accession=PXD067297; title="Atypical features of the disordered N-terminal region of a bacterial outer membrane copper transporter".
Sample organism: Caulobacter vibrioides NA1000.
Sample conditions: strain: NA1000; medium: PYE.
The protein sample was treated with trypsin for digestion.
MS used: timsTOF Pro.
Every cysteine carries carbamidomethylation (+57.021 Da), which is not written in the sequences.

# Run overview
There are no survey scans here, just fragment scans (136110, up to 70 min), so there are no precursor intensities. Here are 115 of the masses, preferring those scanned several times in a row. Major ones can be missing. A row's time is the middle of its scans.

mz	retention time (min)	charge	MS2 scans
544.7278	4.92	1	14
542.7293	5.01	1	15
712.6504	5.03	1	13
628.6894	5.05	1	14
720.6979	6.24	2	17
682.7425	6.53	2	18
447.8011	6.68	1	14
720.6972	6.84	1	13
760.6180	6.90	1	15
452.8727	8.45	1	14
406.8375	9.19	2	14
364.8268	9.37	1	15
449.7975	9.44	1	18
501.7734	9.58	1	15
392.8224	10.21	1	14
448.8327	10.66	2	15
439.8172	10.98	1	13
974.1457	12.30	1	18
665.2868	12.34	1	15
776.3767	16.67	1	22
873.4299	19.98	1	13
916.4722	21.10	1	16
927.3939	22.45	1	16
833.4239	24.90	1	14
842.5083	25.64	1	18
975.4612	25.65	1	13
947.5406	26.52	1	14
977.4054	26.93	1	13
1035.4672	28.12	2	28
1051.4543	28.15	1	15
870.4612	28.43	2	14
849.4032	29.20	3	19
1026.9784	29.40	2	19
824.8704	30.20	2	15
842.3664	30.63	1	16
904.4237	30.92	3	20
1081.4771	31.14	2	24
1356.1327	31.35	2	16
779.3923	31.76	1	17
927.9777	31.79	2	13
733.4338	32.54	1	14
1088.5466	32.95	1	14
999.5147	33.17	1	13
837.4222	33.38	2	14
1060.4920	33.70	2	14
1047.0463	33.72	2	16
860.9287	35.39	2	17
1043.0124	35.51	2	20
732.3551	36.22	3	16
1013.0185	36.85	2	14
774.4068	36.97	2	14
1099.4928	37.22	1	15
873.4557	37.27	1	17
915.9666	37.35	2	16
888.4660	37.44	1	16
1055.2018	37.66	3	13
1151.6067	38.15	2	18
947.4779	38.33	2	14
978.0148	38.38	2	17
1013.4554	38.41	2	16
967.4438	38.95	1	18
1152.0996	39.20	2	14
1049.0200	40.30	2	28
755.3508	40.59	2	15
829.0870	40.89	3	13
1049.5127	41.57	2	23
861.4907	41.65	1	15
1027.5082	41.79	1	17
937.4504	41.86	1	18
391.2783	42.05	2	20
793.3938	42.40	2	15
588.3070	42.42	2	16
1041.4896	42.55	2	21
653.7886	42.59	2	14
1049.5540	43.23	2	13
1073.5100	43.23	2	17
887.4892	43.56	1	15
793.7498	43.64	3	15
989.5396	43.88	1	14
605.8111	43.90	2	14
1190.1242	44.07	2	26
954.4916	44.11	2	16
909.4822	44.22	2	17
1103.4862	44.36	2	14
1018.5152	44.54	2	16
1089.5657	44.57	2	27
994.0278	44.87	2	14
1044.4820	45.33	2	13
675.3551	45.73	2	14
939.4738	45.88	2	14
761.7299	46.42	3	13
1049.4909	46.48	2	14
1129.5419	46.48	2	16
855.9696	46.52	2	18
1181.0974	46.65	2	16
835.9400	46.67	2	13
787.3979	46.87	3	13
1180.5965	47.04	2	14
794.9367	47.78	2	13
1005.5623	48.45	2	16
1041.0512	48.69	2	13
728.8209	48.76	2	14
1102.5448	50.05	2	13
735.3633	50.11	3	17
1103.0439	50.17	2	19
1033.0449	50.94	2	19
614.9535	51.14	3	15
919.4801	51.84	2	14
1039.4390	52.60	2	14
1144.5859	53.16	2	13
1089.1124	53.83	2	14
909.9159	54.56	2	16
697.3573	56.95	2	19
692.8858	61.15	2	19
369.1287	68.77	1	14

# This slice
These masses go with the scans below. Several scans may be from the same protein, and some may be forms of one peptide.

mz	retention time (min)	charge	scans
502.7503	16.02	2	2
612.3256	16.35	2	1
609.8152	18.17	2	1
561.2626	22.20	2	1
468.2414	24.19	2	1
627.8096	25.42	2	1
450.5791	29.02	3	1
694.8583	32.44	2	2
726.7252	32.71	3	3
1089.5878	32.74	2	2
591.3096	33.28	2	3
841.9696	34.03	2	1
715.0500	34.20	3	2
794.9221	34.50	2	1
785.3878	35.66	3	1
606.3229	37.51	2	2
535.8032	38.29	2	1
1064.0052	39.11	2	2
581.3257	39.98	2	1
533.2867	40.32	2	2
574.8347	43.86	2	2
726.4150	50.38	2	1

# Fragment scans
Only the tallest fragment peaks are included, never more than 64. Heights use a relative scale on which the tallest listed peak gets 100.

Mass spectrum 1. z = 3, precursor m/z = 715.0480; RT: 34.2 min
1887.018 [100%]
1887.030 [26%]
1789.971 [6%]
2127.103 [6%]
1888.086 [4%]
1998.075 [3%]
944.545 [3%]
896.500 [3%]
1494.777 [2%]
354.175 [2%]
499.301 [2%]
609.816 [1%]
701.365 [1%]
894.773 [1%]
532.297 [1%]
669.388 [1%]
Candidates:
1. AGQPPVVYLHGGPGGSAVGGLPR (60%)
From: Proline iminopeptidase (CCNA_00357, A0A0H3C4C7), if the peptide is right
Peaks accounted for:
499.301 → y5
609.816 → y14++
1494.777 → y16
1789.971 → y19
1887.018 → y20
354.175 → b4
1998.075 → y21-NH3

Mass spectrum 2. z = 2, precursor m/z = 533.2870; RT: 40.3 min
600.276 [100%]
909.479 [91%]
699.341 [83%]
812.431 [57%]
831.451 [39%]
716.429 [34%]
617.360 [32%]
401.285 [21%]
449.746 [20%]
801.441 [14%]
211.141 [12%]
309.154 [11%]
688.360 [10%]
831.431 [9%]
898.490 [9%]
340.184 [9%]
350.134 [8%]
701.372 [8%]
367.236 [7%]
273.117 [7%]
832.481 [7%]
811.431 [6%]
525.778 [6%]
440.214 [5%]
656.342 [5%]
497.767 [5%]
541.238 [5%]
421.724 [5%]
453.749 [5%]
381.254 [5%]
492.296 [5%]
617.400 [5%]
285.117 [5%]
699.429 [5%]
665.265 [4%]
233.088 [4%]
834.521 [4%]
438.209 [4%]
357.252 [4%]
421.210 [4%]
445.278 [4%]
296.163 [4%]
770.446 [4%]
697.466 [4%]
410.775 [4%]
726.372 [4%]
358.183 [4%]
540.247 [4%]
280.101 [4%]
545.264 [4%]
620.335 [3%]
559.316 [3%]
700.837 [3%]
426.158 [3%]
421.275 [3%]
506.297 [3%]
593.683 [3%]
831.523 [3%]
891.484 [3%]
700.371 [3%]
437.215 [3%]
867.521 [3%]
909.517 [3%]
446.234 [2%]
Candidates:
1. GVPLVYFDR (99%)
From: PurR-family transcriptional regulator (CCNA_00609, A0A0H3C549)
Peaks accounted for:
437.215 → y3
600.276 → y4
699.341 → y5
812.431 → y6
909.479 → y7
367.236 → b4
273.117 → y2-NH3
891.484 → y7-H2O
446.234 → y7-H2O++

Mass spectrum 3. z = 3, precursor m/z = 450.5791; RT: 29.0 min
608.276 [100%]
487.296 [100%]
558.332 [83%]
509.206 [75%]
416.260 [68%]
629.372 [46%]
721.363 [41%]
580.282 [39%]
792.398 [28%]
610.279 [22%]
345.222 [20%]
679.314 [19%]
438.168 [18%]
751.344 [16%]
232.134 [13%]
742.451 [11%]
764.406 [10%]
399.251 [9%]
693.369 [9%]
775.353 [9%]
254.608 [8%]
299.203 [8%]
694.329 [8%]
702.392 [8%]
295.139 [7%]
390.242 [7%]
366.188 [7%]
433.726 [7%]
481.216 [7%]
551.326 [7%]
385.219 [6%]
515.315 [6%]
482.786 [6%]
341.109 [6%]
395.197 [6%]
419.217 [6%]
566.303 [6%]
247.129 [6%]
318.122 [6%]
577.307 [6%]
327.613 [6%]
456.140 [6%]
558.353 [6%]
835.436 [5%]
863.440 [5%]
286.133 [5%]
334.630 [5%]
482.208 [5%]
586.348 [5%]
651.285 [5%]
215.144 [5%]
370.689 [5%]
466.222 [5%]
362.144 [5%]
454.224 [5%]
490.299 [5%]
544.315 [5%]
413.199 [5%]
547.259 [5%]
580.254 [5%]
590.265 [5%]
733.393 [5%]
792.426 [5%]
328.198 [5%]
Candidates:
1. GGAHDAVLAAAALGR (99%)
From: PurR-family transcriptional regulator (CCNA_00609, A0A0H3C549)
Peaks accounted for:
345.222 → y3
416.260 → y4
487.296 → y5
558.332 → y6
629.372 → y7
742.451 → y8
438.168 → b5
509.206 → b6
608.276 → b7
721.363 → b8
792.398 → b9
863.440 → b10
328.198 → y3-NH3
590.265 → b7-H2O
481.216 → a6
580.282 → a7
693.369 → a8
764.406 → a9
835.436 → a10

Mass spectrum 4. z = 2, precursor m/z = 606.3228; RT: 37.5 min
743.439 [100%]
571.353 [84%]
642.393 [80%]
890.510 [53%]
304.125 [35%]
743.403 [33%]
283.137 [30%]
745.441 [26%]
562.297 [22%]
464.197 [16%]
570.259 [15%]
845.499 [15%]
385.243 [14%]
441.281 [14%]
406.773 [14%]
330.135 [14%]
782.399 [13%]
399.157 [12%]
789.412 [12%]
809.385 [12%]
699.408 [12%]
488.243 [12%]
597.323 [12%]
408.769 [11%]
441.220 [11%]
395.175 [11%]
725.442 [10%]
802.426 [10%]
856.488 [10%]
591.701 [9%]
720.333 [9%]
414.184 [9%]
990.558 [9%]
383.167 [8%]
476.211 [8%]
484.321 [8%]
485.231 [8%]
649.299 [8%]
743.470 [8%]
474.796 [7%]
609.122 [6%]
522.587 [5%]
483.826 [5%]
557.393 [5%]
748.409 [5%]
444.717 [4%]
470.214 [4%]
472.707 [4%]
Candidates:
1. ASYFTASVLPR (99%)
From: Proline iminopeptidase (CCNA_00357, A0A0H3C4C7)
Peaks accounted for:
484.321 → y4
571.353 → y5
642.393 → y6
743.439 → y7
890.510 → y8
570.259 → b5
725.442 → y7-H2O
562.297 → y10-NH3++
304.125 → b3-H2O
809.385 → b8-H2O
597.323 → parent-H2O++

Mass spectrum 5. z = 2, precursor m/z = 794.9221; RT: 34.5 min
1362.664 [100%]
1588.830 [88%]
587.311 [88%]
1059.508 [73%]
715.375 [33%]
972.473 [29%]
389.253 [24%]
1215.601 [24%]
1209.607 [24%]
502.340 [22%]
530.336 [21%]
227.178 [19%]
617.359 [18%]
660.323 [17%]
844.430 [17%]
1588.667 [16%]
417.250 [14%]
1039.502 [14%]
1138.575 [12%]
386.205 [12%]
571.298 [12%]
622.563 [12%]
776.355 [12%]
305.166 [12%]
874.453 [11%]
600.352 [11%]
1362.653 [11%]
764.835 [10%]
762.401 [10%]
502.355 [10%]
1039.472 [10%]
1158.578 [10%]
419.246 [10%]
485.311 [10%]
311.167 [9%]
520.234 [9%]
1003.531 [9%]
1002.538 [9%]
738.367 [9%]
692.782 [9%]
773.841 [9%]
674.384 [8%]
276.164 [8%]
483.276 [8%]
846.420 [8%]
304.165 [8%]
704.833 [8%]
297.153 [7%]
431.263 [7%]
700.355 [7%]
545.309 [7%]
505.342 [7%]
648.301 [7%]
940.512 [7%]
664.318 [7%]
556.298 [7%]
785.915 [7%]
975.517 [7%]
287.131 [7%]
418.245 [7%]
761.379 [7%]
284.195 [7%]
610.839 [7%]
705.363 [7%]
Candidates:
1. ILFGVSQEQPSVER (99%)
From: PurR-family transcriptional regulator (CCNA_00609, A0A0H3C549)
Peaks accounted for:
304.165 → y2
587.311 → y5
715.375 → y6
844.430 → y7
972.473 → y8
1059.508 → y9
1158.578 → y10
1215.601 → y11
1362.664 → y12
738.367 → y13++
227.178 → b2
431.263 → b4
530.336 → b5
617.359 → b6
874.453 → b8
1002.538 → b9
287.131 → y2-NH3
386.205 → y3-NH3
502.340 → a5
785.915 → parent-H2O++
1588.830 → parent
417.250 → internal LFGV

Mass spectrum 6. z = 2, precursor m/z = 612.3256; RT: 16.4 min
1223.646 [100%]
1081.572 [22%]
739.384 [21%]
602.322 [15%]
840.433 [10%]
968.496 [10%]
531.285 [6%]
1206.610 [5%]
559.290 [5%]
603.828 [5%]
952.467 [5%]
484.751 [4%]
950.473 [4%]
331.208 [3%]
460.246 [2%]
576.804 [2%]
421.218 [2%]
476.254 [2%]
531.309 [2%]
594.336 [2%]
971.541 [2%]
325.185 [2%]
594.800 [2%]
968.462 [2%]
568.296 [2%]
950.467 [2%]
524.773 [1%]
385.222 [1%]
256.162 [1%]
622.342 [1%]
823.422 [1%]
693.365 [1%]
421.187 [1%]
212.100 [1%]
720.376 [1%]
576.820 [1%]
Candidates:
1. AAIQTHAAEGVR (99%)
From: Proline iminopeptidase (CCNA_00357, A0A0H3C4C7)
Peaks accounted for:
331.208 → y3
460.246 → y4
531.285 → y5
602.322 → y6
739.384 → y7
840.433 → y8
968.496 → y9
484.751 → y9++
1081.572 → y10
576.804 → y11++
256.162 → b3
622.342 → b6
693.365 → b7
950.467 → b10
823.422 → y8-NH3
950.473 → y9-H2O
568.296 → y11-NH3++
594.336 → a6
1223.646 → parent

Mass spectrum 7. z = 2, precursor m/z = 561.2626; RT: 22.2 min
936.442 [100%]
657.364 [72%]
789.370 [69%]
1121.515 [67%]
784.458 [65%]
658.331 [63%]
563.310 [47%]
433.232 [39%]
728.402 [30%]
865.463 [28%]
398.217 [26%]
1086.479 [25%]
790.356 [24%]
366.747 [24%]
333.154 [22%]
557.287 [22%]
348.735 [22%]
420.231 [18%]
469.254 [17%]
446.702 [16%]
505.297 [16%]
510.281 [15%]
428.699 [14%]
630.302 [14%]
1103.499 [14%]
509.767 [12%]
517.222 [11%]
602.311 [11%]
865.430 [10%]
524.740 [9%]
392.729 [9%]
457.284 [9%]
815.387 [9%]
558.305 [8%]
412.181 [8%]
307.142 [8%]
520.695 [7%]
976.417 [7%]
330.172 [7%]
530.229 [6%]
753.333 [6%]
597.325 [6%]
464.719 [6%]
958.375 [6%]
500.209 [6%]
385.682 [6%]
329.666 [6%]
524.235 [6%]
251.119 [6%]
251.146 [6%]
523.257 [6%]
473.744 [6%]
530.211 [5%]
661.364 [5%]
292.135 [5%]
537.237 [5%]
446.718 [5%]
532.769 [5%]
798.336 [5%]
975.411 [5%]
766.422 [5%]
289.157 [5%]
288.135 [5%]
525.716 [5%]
Candidates:
1. GQFMTHLCK (99%)
From: Proline iminopeptidase (CCNA_00357, A0A0H3C4C7)
Peaks accounted for:
307.142 → y2
420.231 → y3
557.287 → y4
658.331 → y5
329.666 → y5++
789.370 → y6
936.442 → y7
333.154 → b3
815.387 → b7
975.411 → b8
524.235 → y8-NH3++
958.375 → b8-NH3
1121.515 → parent
517.222 → internal FMTH

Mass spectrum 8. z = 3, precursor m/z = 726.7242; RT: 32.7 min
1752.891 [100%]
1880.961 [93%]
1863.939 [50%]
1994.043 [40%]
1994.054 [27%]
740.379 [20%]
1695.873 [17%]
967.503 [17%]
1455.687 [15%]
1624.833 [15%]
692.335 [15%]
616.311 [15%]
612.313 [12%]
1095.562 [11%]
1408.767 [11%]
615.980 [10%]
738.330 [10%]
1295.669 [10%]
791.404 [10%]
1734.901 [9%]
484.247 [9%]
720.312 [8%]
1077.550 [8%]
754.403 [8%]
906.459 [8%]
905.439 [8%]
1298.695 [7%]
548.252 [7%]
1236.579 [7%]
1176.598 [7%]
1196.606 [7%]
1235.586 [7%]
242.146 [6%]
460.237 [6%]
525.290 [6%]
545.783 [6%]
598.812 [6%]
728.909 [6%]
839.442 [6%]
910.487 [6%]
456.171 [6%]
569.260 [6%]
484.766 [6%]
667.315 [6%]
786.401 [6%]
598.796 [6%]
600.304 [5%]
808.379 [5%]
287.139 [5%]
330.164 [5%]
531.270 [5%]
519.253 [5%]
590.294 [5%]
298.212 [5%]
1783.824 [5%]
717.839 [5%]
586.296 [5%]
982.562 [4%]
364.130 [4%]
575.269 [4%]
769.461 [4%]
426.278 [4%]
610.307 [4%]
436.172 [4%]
Candidates:
1. ALIQGADTLVTQGAVQSNHVR (99%)
From: D-cysteine desulfhydrase (CCNA_02112, A0A0H3CB47)
Peaks accounted for:
525.290 → y4
612.313 → y5
740.379 → y6
839.442 → y7
910.487 → y8
967.503 → y9
1095.562 → y10
1196.606 → y11
598.812 → y11++
1295.669 → y12
1408.767 → y13
1624.833 → y15
1695.873 → y16
1752.891 → y17
1880.961 → y18
1994.043 → y19
298.212 → b3
426.278 → b4
982.562 → b10
1077.550 → y10-H2O
590.294 → y11-NH3++
1734.901 → y17-H2O
1863.939 → y18-NH3
330.164 → internal DTL

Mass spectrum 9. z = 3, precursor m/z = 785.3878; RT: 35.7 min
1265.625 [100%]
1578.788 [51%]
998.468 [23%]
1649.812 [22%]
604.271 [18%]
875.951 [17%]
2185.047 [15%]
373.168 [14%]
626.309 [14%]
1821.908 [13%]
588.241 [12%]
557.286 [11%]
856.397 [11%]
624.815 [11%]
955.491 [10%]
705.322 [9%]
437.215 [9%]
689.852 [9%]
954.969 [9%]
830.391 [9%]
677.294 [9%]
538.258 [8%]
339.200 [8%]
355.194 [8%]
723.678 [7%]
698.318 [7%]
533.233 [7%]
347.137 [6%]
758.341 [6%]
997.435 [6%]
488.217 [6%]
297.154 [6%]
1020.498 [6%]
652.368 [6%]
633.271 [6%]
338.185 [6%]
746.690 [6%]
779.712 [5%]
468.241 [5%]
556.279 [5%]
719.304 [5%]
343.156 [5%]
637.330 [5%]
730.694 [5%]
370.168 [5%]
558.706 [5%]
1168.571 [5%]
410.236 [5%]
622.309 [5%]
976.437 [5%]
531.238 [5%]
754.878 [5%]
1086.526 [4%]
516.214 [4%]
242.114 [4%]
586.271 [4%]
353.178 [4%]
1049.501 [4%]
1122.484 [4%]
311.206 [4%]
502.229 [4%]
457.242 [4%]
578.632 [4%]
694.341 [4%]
Candidates:
1. VASGMSATAAEIPGLAASADHAEAR (99%)
From: Enoyl-CoA hydratase/isomerase (CCNA_03180, A0A0H3CBM9)
Peaks accounted for:
698.318 → y6
856.397 → y8
998.468 → y10
556.279 → y11++
1168.571 → y12
1265.625 → y13
689.852 → y14++
1578.788 → y16
1649.812 → y17
875.951 → y18++
1821.908 → y19
1020.498 → y21++
533.233 → b6
604.271 → b7
705.322 → b8
976.437 → b11
954.969 → b21++
297.154 → b4-H2O
586.271 → b7-H2O
758.341 → b9-H2O
779.712 → parent-NH3+++
339.200 → internal PGLA
347.137 → internal ASGM

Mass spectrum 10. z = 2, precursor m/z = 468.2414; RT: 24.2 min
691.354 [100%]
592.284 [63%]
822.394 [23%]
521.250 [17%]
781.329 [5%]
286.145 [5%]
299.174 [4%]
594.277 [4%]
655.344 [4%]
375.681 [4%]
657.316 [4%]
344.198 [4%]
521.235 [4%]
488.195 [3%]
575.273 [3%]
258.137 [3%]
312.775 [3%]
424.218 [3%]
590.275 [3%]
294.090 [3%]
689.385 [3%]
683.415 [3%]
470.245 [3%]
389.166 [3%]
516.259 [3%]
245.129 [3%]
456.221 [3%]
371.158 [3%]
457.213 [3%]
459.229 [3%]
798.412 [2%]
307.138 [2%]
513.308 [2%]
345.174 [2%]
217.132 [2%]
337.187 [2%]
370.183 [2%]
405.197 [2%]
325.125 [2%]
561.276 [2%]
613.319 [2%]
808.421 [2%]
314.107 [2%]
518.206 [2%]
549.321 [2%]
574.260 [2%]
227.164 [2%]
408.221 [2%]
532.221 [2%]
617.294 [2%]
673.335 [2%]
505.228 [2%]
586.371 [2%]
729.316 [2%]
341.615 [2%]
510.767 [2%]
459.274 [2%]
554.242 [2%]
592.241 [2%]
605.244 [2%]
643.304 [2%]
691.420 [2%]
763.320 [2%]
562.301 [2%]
Candidates:
1. LMVASMQR (99%)
From: Proline iminopeptidase (CCNA_00357, A0A0H3C4C7)
Peaks accounted for:
521.250 → y4
592.284 → y5
691.354 → y6
822.394 → y7
245.129 → b2
344.198 → b3
673.335 → y6-H2O

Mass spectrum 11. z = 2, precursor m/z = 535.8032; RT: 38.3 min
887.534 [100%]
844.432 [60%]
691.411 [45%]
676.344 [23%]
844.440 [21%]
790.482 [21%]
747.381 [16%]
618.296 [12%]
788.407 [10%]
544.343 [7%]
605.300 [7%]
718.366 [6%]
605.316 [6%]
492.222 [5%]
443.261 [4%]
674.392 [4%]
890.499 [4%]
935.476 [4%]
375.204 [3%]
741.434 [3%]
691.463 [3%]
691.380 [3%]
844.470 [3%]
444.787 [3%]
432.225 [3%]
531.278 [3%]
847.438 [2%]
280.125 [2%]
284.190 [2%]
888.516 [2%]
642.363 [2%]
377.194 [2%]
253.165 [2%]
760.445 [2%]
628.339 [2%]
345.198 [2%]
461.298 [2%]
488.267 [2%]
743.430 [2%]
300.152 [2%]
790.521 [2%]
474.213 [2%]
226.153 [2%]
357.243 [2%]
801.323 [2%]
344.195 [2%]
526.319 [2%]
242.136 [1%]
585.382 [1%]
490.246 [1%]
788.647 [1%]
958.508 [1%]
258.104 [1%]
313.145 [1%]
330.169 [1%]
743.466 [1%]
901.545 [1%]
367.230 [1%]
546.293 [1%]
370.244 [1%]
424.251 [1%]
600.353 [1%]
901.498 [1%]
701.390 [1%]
Candidates:
1. LLPAALDMAR (99%)
From: Enoyl-CoA hydratase/isomerase (CCNA_03180, A0A0H3CBM9)
Peaks accounted for:
377.194 → y3
492.222 → y4
605.300 → y5
676.344 → y6
747.381 → y7
844.432 → y8
474.213 → y4-H2O
300.152 → internal ALD

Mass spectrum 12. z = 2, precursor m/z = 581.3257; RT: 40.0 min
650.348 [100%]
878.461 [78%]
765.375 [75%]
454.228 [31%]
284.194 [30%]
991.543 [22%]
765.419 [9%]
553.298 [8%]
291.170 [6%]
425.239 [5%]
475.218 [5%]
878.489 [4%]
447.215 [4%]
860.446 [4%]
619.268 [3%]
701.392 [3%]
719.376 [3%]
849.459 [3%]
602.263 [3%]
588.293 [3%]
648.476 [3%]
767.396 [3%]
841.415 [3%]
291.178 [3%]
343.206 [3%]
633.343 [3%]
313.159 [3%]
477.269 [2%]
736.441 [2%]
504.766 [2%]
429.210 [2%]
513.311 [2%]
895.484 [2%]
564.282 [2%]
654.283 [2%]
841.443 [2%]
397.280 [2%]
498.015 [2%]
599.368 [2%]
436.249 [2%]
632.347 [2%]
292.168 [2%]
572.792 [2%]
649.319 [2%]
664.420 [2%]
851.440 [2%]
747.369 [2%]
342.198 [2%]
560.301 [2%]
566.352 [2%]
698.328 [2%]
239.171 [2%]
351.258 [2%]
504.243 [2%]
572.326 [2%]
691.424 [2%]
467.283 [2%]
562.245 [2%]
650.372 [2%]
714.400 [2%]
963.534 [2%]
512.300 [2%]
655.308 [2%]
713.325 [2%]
Candidates:
1. GLLLDPVYSGK (99%)
From: D-cysteine desulfhydrase (CCNA_02112, A0A0H3CB47)
Peaks accounted for:
454.228 → y4
553.298 → y5
650.348 → y6
765.375 → y7
878.461 → y8
991.543 → y9
284.194 → b3
397.280 → b4
512.300 → b5
747.369 → y7-H2O
860.446 → y8-H2O
572.326 → parent-H2O++
425.239 → internal LDPV
475.218 → internal DPVY
504.243 → internal PVYSG

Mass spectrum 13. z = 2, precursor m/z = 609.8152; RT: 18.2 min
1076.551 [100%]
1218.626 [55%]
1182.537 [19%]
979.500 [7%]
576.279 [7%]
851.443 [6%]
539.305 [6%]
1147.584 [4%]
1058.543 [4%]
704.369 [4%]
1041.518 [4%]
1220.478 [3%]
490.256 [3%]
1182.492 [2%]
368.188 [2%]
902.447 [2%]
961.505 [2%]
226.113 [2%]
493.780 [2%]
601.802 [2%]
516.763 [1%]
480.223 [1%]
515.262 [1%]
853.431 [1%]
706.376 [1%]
Candidates:
1. AAPQFKPTACK (99%)
From: Proline iminopeptidase (CCNA_00357, A0A0H3C4C7)
Peaks accounted for:
576.279 → y5
704.369 → y6
851.443 → y7
979.500 → y8
490.256 → y8++
1076.551 → y9
1147.584 → y10
368.188 → b4
515.262 → b5
961.505 → y8-H2O
1058.543 → y9-H2O
1218.626 → parent

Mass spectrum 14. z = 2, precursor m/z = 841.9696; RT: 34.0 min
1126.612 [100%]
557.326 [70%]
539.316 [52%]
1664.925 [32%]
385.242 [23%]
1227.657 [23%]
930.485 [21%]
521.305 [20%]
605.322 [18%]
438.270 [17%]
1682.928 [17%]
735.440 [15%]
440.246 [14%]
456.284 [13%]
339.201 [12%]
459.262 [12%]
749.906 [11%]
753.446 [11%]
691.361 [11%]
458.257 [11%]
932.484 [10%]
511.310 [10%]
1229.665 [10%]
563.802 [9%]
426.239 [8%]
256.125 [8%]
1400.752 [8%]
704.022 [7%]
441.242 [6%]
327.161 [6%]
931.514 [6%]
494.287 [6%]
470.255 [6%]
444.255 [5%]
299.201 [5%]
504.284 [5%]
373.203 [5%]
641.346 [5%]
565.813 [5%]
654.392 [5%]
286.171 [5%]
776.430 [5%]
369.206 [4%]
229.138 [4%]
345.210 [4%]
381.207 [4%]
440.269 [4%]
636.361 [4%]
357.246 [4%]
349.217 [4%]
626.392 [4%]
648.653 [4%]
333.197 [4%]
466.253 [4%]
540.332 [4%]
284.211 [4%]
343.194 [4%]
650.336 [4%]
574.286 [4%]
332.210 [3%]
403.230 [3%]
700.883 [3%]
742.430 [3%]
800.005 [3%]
Candidates:
1. IAVTATPVPLDTTNAAK (99%)
From: Conserved hypothetical membrane protein (CCNA_00707, A0A0H3C6E7)
Peaks accounted for:
403.230 → y4
504.284 → y5
605.322 → y6
930.485 → y9
1126.612 → y11
563.802 → y11++
1227.657 → y12
749.906 → y15++
385.242 → b4
456.284 → b5
557.326 → b6
654.392 → b7
753.446 → b8
641.346 → y13-NH3++
691.361 → y14-H2O++
776.430 → y16-H2O++
438.270 → b5-H2O
539.316 → b6-H2O
636.361 → b7-H2O
735.440 → b8-H2O
357.246 → a4
1682.928 → parent
343.194 → internal AVTA
373.203 → internal VTAT

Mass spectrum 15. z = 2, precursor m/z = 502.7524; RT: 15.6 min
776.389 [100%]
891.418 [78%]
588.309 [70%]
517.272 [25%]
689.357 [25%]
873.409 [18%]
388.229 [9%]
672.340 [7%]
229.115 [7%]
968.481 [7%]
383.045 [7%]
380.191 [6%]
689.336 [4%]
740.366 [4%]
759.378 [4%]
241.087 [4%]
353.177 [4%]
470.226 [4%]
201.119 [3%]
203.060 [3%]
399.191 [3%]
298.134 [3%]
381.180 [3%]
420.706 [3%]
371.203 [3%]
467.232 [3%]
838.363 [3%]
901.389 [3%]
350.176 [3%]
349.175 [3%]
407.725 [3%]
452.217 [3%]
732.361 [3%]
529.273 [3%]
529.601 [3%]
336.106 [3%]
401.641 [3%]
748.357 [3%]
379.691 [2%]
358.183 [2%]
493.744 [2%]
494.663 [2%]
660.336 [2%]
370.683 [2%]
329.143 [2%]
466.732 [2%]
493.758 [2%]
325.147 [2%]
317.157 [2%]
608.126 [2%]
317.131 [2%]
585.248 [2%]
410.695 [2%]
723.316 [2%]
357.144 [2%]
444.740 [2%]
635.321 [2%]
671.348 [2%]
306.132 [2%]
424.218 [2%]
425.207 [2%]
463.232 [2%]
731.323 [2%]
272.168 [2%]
Candidates:
1. LDSTAENVR (99%)
From: D-cysteine desulfhydrase (CCNA_02112, A0A0H3CB47)
Peaks accounted for:
388.229 → y3
517.272 → y4
588.309 → y5
689.357 → y6
776.389 → y7
891.418 → y8
229.115 → b2
731.323 → b7
371.203 → y3-NH3
671.348 → y6-H2O
379.691 → y7-H2O++
873.409 → y8-H2O
399.191 → b4-H2O
470.226 → b5-H2O
493.744 → parent-H2O++

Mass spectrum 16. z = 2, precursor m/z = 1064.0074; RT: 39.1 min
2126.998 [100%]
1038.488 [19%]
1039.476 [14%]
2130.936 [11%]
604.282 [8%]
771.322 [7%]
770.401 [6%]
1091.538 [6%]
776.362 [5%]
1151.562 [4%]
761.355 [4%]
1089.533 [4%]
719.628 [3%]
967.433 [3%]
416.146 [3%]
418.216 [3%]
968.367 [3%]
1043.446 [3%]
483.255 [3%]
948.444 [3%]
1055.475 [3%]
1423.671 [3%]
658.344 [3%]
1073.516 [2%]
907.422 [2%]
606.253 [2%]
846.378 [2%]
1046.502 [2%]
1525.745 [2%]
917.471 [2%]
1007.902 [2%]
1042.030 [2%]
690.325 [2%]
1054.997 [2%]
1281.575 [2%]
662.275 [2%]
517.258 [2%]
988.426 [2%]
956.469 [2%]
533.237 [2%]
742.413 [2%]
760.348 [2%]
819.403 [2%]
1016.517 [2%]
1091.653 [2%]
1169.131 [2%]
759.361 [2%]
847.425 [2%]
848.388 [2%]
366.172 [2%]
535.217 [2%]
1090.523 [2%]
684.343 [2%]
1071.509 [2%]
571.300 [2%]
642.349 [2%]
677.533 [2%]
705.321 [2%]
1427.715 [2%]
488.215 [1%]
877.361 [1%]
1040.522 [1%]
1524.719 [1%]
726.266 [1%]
Relative to scan 9, this peptide measures about 227.14 Da lighter. Shared peaks include that scan's b6, b7 and b8. Moved by the same mass: that scan's y10 to 771.322 (y8 here), y13 to 1038.488 (y11 here).
Candidates:
1. VASGMSATAAEIPGLAASADHAE (90%)
From: Enoyl-CoA hydratase/isomerase (CCNA_03180, A0A0H3CBM9)
Peaks accounted for:
771.322 → y8
1038.488 → y11
1151.562 → y12
533.237 → b6
604.282 → b7
705.321 → b8
776.362 → b9
1089.533 → b12
1427.715 → b16
1071.509 → b12-H2O
1054.997 → parent-H2O++
1055.475 → parent-NH3++
2126.998 → parent

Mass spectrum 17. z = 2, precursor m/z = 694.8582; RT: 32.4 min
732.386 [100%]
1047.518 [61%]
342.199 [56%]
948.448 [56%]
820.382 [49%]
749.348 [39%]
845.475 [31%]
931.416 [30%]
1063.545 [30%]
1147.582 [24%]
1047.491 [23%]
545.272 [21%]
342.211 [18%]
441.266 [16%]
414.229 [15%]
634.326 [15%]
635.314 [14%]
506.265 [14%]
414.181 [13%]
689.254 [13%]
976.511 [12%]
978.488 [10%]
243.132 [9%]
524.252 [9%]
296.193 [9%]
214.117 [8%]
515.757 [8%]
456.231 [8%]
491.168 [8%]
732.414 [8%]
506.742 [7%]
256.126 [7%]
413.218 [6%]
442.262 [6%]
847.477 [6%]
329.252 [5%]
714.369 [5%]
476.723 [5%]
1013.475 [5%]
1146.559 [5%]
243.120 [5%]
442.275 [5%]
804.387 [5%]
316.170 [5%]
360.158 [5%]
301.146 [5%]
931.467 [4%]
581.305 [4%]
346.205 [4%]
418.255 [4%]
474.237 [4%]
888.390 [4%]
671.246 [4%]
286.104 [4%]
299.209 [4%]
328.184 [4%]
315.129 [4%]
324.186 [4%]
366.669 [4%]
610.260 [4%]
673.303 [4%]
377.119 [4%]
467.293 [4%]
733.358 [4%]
Candidates:
1. ELVVQADQMDLK (99%)
From: D-cysteine desulfhydrase (CCNA_02112, A0A0H3CB47)
Peaks accounted for:
506.265 → y4
634.326 → y5
749.348 → y6
820.382 → y7
948.448 → y8
1047.518 → y9
524.252 → y9++
243.132 → b2
342.199 → b3
441.266 → b4
366.669 → y6-NH3++
931.416 → y8-NH3
515.757 → y9-NH3++
324.186 → b3-H2O
315.129 → internal QAD
360.158 → internal MDL
Looks chimeric with: AAALSMIPTSTGAAK (2+), giving b3 214.117, y4 346.205, b6 545.272, y8 732.386, y10 976.511, y11 1063.545

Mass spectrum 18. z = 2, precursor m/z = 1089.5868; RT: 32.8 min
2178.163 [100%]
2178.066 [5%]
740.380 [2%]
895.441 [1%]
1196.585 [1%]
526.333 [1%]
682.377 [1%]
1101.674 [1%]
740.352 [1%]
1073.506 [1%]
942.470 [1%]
Candidates:
1. ALIQGADTLVTQGAVQSNHVR (60%)
From: D-cysteine desulfhydrase (CCNA_02112, A0A0H3CB47), if the peptide is right
Peaks accounted for:
740.380 → y6
2178.163 → parent

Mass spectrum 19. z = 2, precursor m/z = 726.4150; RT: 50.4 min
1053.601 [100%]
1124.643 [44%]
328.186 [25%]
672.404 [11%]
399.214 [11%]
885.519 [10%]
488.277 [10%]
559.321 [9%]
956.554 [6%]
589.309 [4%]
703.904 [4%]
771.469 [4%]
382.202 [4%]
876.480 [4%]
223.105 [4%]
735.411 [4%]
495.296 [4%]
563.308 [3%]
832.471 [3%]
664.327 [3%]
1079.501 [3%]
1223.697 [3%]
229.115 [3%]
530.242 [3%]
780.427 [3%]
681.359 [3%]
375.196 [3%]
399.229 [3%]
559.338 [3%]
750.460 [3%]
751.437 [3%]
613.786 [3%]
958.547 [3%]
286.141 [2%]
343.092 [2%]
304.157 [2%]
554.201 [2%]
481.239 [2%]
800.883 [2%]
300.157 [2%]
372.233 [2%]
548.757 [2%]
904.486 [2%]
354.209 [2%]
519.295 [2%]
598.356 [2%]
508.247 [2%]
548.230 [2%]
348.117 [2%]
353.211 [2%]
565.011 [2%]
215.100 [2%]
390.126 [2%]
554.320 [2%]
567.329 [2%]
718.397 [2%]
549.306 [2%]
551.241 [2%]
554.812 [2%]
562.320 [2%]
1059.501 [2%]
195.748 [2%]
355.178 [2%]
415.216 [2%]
Candidates:
1. LDVAPANVLALAER (99%)
From: Enoyl-CoA hydratase/isomerase (CCNA_03180, A0A0H3CBM9)
Peaks accounted for:
304.157 → y2
375.196 → y3
488.277 → y4
559.321 → y5
672.404 → y6
771.469 → y7
885.519 → y8
956.554 → y9
1053.601 → y10
1124.643 → y11
1223.697 → y12
229.115 → b2
328.186 → b3
399.229 → b4
681.359 → b7
780.427 → b8
554.320 → y11-NH3++
549.306 → b6-H2O
664.327 → b7-NH3
876.480 → b9-NH3
286.141 → internal DVA

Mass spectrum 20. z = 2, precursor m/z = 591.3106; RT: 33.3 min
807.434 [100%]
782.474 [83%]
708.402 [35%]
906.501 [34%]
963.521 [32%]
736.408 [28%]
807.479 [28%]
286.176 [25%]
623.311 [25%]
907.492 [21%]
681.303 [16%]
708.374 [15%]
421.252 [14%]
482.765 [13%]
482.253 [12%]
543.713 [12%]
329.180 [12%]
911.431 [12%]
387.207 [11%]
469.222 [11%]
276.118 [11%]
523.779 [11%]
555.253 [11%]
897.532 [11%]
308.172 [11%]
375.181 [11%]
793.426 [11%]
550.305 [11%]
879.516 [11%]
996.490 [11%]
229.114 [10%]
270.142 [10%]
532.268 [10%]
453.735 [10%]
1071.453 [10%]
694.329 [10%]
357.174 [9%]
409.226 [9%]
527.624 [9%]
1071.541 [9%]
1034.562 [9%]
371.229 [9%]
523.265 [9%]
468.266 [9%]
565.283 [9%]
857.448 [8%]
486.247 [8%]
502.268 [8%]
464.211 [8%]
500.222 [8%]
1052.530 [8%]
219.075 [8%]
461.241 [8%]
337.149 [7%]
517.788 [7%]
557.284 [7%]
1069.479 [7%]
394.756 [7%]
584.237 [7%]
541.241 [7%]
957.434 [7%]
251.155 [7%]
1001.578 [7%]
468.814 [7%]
Candidates:
1. LHGLSDLAVGAE (99%)
From: Conserved hypothetical membrane protein (CCNA_00707, A0A0H3C6E7)
Peaks accounted for:
276.118 → y3
375.181 → y4
308.172 → b3
421.252 → b4
623.311 → b6
736.408 → b7
807.434 → b8
906.501 → b9
963.521 → b10
1034.562 → b11
517.788 → b11++
357.174 → y4-H2O
708.402 → a7

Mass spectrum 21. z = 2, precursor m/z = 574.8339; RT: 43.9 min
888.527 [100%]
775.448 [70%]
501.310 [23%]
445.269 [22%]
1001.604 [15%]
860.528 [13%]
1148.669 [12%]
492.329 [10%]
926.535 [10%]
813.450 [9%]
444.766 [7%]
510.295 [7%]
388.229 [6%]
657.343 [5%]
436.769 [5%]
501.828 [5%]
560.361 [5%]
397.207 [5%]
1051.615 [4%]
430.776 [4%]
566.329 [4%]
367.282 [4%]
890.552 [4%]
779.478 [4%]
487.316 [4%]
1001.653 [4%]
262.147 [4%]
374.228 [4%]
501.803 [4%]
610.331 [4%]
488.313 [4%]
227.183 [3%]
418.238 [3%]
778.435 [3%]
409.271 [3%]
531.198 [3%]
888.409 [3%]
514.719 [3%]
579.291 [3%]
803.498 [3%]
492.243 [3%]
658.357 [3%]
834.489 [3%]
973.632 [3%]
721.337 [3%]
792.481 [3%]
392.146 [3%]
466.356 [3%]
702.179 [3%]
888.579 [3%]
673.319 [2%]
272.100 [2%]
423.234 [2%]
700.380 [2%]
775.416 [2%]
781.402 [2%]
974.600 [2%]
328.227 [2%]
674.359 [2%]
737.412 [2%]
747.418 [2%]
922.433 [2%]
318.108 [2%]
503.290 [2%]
Candidates: none found

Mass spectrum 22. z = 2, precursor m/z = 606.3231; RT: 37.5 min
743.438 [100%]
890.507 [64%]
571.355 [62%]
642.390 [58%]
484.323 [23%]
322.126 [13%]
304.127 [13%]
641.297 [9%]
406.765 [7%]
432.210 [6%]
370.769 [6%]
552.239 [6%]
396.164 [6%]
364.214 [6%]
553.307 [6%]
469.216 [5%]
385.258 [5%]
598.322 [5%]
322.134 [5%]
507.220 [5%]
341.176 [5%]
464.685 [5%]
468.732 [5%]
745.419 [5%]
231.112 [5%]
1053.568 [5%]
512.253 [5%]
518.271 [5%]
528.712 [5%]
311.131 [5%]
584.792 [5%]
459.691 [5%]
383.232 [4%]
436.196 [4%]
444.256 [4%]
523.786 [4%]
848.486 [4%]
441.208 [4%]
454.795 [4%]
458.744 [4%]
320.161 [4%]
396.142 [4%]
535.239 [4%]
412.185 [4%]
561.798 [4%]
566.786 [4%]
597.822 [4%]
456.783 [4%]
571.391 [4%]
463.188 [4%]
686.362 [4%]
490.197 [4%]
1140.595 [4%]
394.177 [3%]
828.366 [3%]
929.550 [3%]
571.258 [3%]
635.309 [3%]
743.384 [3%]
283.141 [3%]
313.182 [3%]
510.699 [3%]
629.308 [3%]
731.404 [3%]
The same precursor as scan 4 and at about the same time. The peaks in common include scan 4's y4, y5, y6, y7 and y8.
Candidates:
1. ASYFTASVLPR (99%)
From: Proline iminopeptidase (CCNA_00357, A0A0H3C4C7)
Peaks accounted for:
385.258 → y3
484.323 → y4
571.355 → y5
642.390 → y6
743.438 → y7
890.507 → y8
1053.568 → y9
1140.595 → y10
322.134 → b3
641.297 → b6
313.182 → y6-NH3++
561.798 → y10-H2O++
304.127 → b3-H2O
552.239 → b5-H2O
320.161 → internal FTA
394.177 → internal YFT-H2O
412.185 → internal YFT

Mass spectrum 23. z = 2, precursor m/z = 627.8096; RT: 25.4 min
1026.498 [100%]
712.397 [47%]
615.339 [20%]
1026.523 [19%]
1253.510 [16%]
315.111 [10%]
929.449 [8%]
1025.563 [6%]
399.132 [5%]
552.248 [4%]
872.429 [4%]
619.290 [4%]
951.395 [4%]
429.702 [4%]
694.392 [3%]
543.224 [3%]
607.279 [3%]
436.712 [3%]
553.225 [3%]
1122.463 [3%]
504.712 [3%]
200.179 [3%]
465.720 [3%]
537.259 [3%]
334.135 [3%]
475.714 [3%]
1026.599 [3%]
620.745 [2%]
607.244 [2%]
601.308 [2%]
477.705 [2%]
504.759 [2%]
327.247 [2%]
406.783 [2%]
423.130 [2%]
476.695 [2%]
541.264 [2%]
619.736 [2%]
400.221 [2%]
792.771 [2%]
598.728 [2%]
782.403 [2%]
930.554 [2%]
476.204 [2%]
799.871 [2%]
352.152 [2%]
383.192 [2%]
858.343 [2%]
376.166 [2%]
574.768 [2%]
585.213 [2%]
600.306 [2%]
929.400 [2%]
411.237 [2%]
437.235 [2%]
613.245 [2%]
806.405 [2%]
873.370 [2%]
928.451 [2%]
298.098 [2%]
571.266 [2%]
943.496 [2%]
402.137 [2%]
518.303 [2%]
Candidates:
1. IDPGCPPELTR (99%)
From: Proline iminopeptidase (CCNA_00357, A0A0H3C4C7)
Peaks accounted for:
518.303 → y4
615.339 → y5
712.397 → y6
872.429 → y7
436.712 → y7++
929.449 → y8
1026.498 → y9
571.266 → y10++
383.192 → b4
543.224 → b5
694.392 → y6-H2O
504.759 → y9-H2O++
619.290 → parent-NH3++
315.111 → internal PGC
437.235 → internal PPEL

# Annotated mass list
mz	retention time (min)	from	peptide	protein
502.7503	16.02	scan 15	LDSTAENVR	D-cysteine desulfhydrase (A0A0H3CB47)
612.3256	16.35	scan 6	AAIQTHAAEGVR	Proline iminopeptidase (A0A0H3C4C7)
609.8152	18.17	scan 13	AAPQFKPTACK	Proline iminopeptidase (A0A0H3C4C7)
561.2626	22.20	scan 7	GQFMTHLCK	Proline iminopeptidase (A0A0H3C4C7)
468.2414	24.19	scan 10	LMVASMQR	Proline iminopeptidase (A0A0H3C4C7)
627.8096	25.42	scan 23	IDPGCPPELTR	Proline iminopeptidase (A0A0H3C4C7)
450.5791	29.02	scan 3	GGAHDAVLAAAALGR	PurR-family transcriptional regulator (A0A0H3C549)
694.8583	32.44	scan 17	ELVVQADQMDLK	D-cysteine desulfhydrase (A0A0H3CB47)
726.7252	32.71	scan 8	ALIQGADTLVTQGAVQSNHVR	D-cysteine desulfhydrase (A0A0H3CB47)
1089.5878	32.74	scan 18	ALIQGADTLVTQGAVQSNHVR (uncertain)	D-cysteine desulfhydrase (A0A0H3CB47), if the peptide is right
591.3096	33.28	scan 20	LHGLSDLAVGAE	Conserved hypothetical membrane protein (A0A0H3C6E7)
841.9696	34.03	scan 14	IAVTATPVPLDTTNAAK	Conserved hypothetical membrane protein (A0A0H3C6E7)
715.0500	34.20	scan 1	AGQPPVVYLHGGPGGSAVGGLPR (uncertain)	Proline iminopeptidase (A0A0H3C4C7), if the peptide is right
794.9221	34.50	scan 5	ILFGVSQEQPSVER	PurR-family transcriptional regulator (A0A0H3C549)
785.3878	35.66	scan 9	VASGMSATAAEIPGLAASADHAEAR	Enoyl-CoA hydratase/isomerase (A0A0H3CBM9)
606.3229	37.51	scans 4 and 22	ASYFTASVLPR	Proline iminopeptidase (A0A0H3C4C7)
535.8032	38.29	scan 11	LLPAALDMAR	Enoyl-CoA hydratase/isomerase (A0A0H3CBM9)
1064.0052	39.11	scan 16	VASGMSATAAEIPGLAASADHAE	Enoyl-CoA hydratase/isomerase (A0A0H3CBM9)
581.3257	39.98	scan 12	GLLLDPVYSGK	D-cysteine desulfhydrase (A0A0H3CB47)
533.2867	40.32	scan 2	GVPLVYFDR	PurR-family transcriptional regulator (A0A0H3C549)
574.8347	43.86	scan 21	unlabelled	-
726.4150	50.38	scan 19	LDVAPANVLALAER	Enoyl-CoA hydratase/isomerase (A0A0H3CBM9)

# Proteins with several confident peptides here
- Scans 2, 3 and 5: 3 peptides of PurR-family transcriptional regulator (CCNA_00609, A0A0H3C549). These scans cover residues 100-113, 149-157 and 174-188 of its 348 residues.
- Scans 4, 6, 7, 10, 13, 22 and 23: 6 peptides of Proline iminopeptidase (CCNA_00357, A0A0H3C4C7). These scans cover residues 26-36, 205-216, 297-307, 333-341, 364-371 and 405-415 of its 475 residues. Scan 1 may belong here too.
- Scans 8, 12, 15 and 17: 4 peptides of D-cysteine desulfhydrase (CCNA_02112, A0A0H3CB47). These scans cover residues 59-79, 136-144, 172-183 and 281-291 of its 333 residues. Scan 18 may belong here too.
- Scans 9, 11, 16 and 19: 4 peptides of Enoyl-CoA hydratase/isomerase (CCNA_03180, A0A0H3CBM9). These scans cover residues 16-29, 180-189 and 205-229 of its 243 residues.
- Scans 14 and 20: 2 peptides of Conserved hypothetical membrane protein (CCNA_00707, A0A0H3C6E7). These scans cover residues 44-60 and 83-94 of its 360 residues.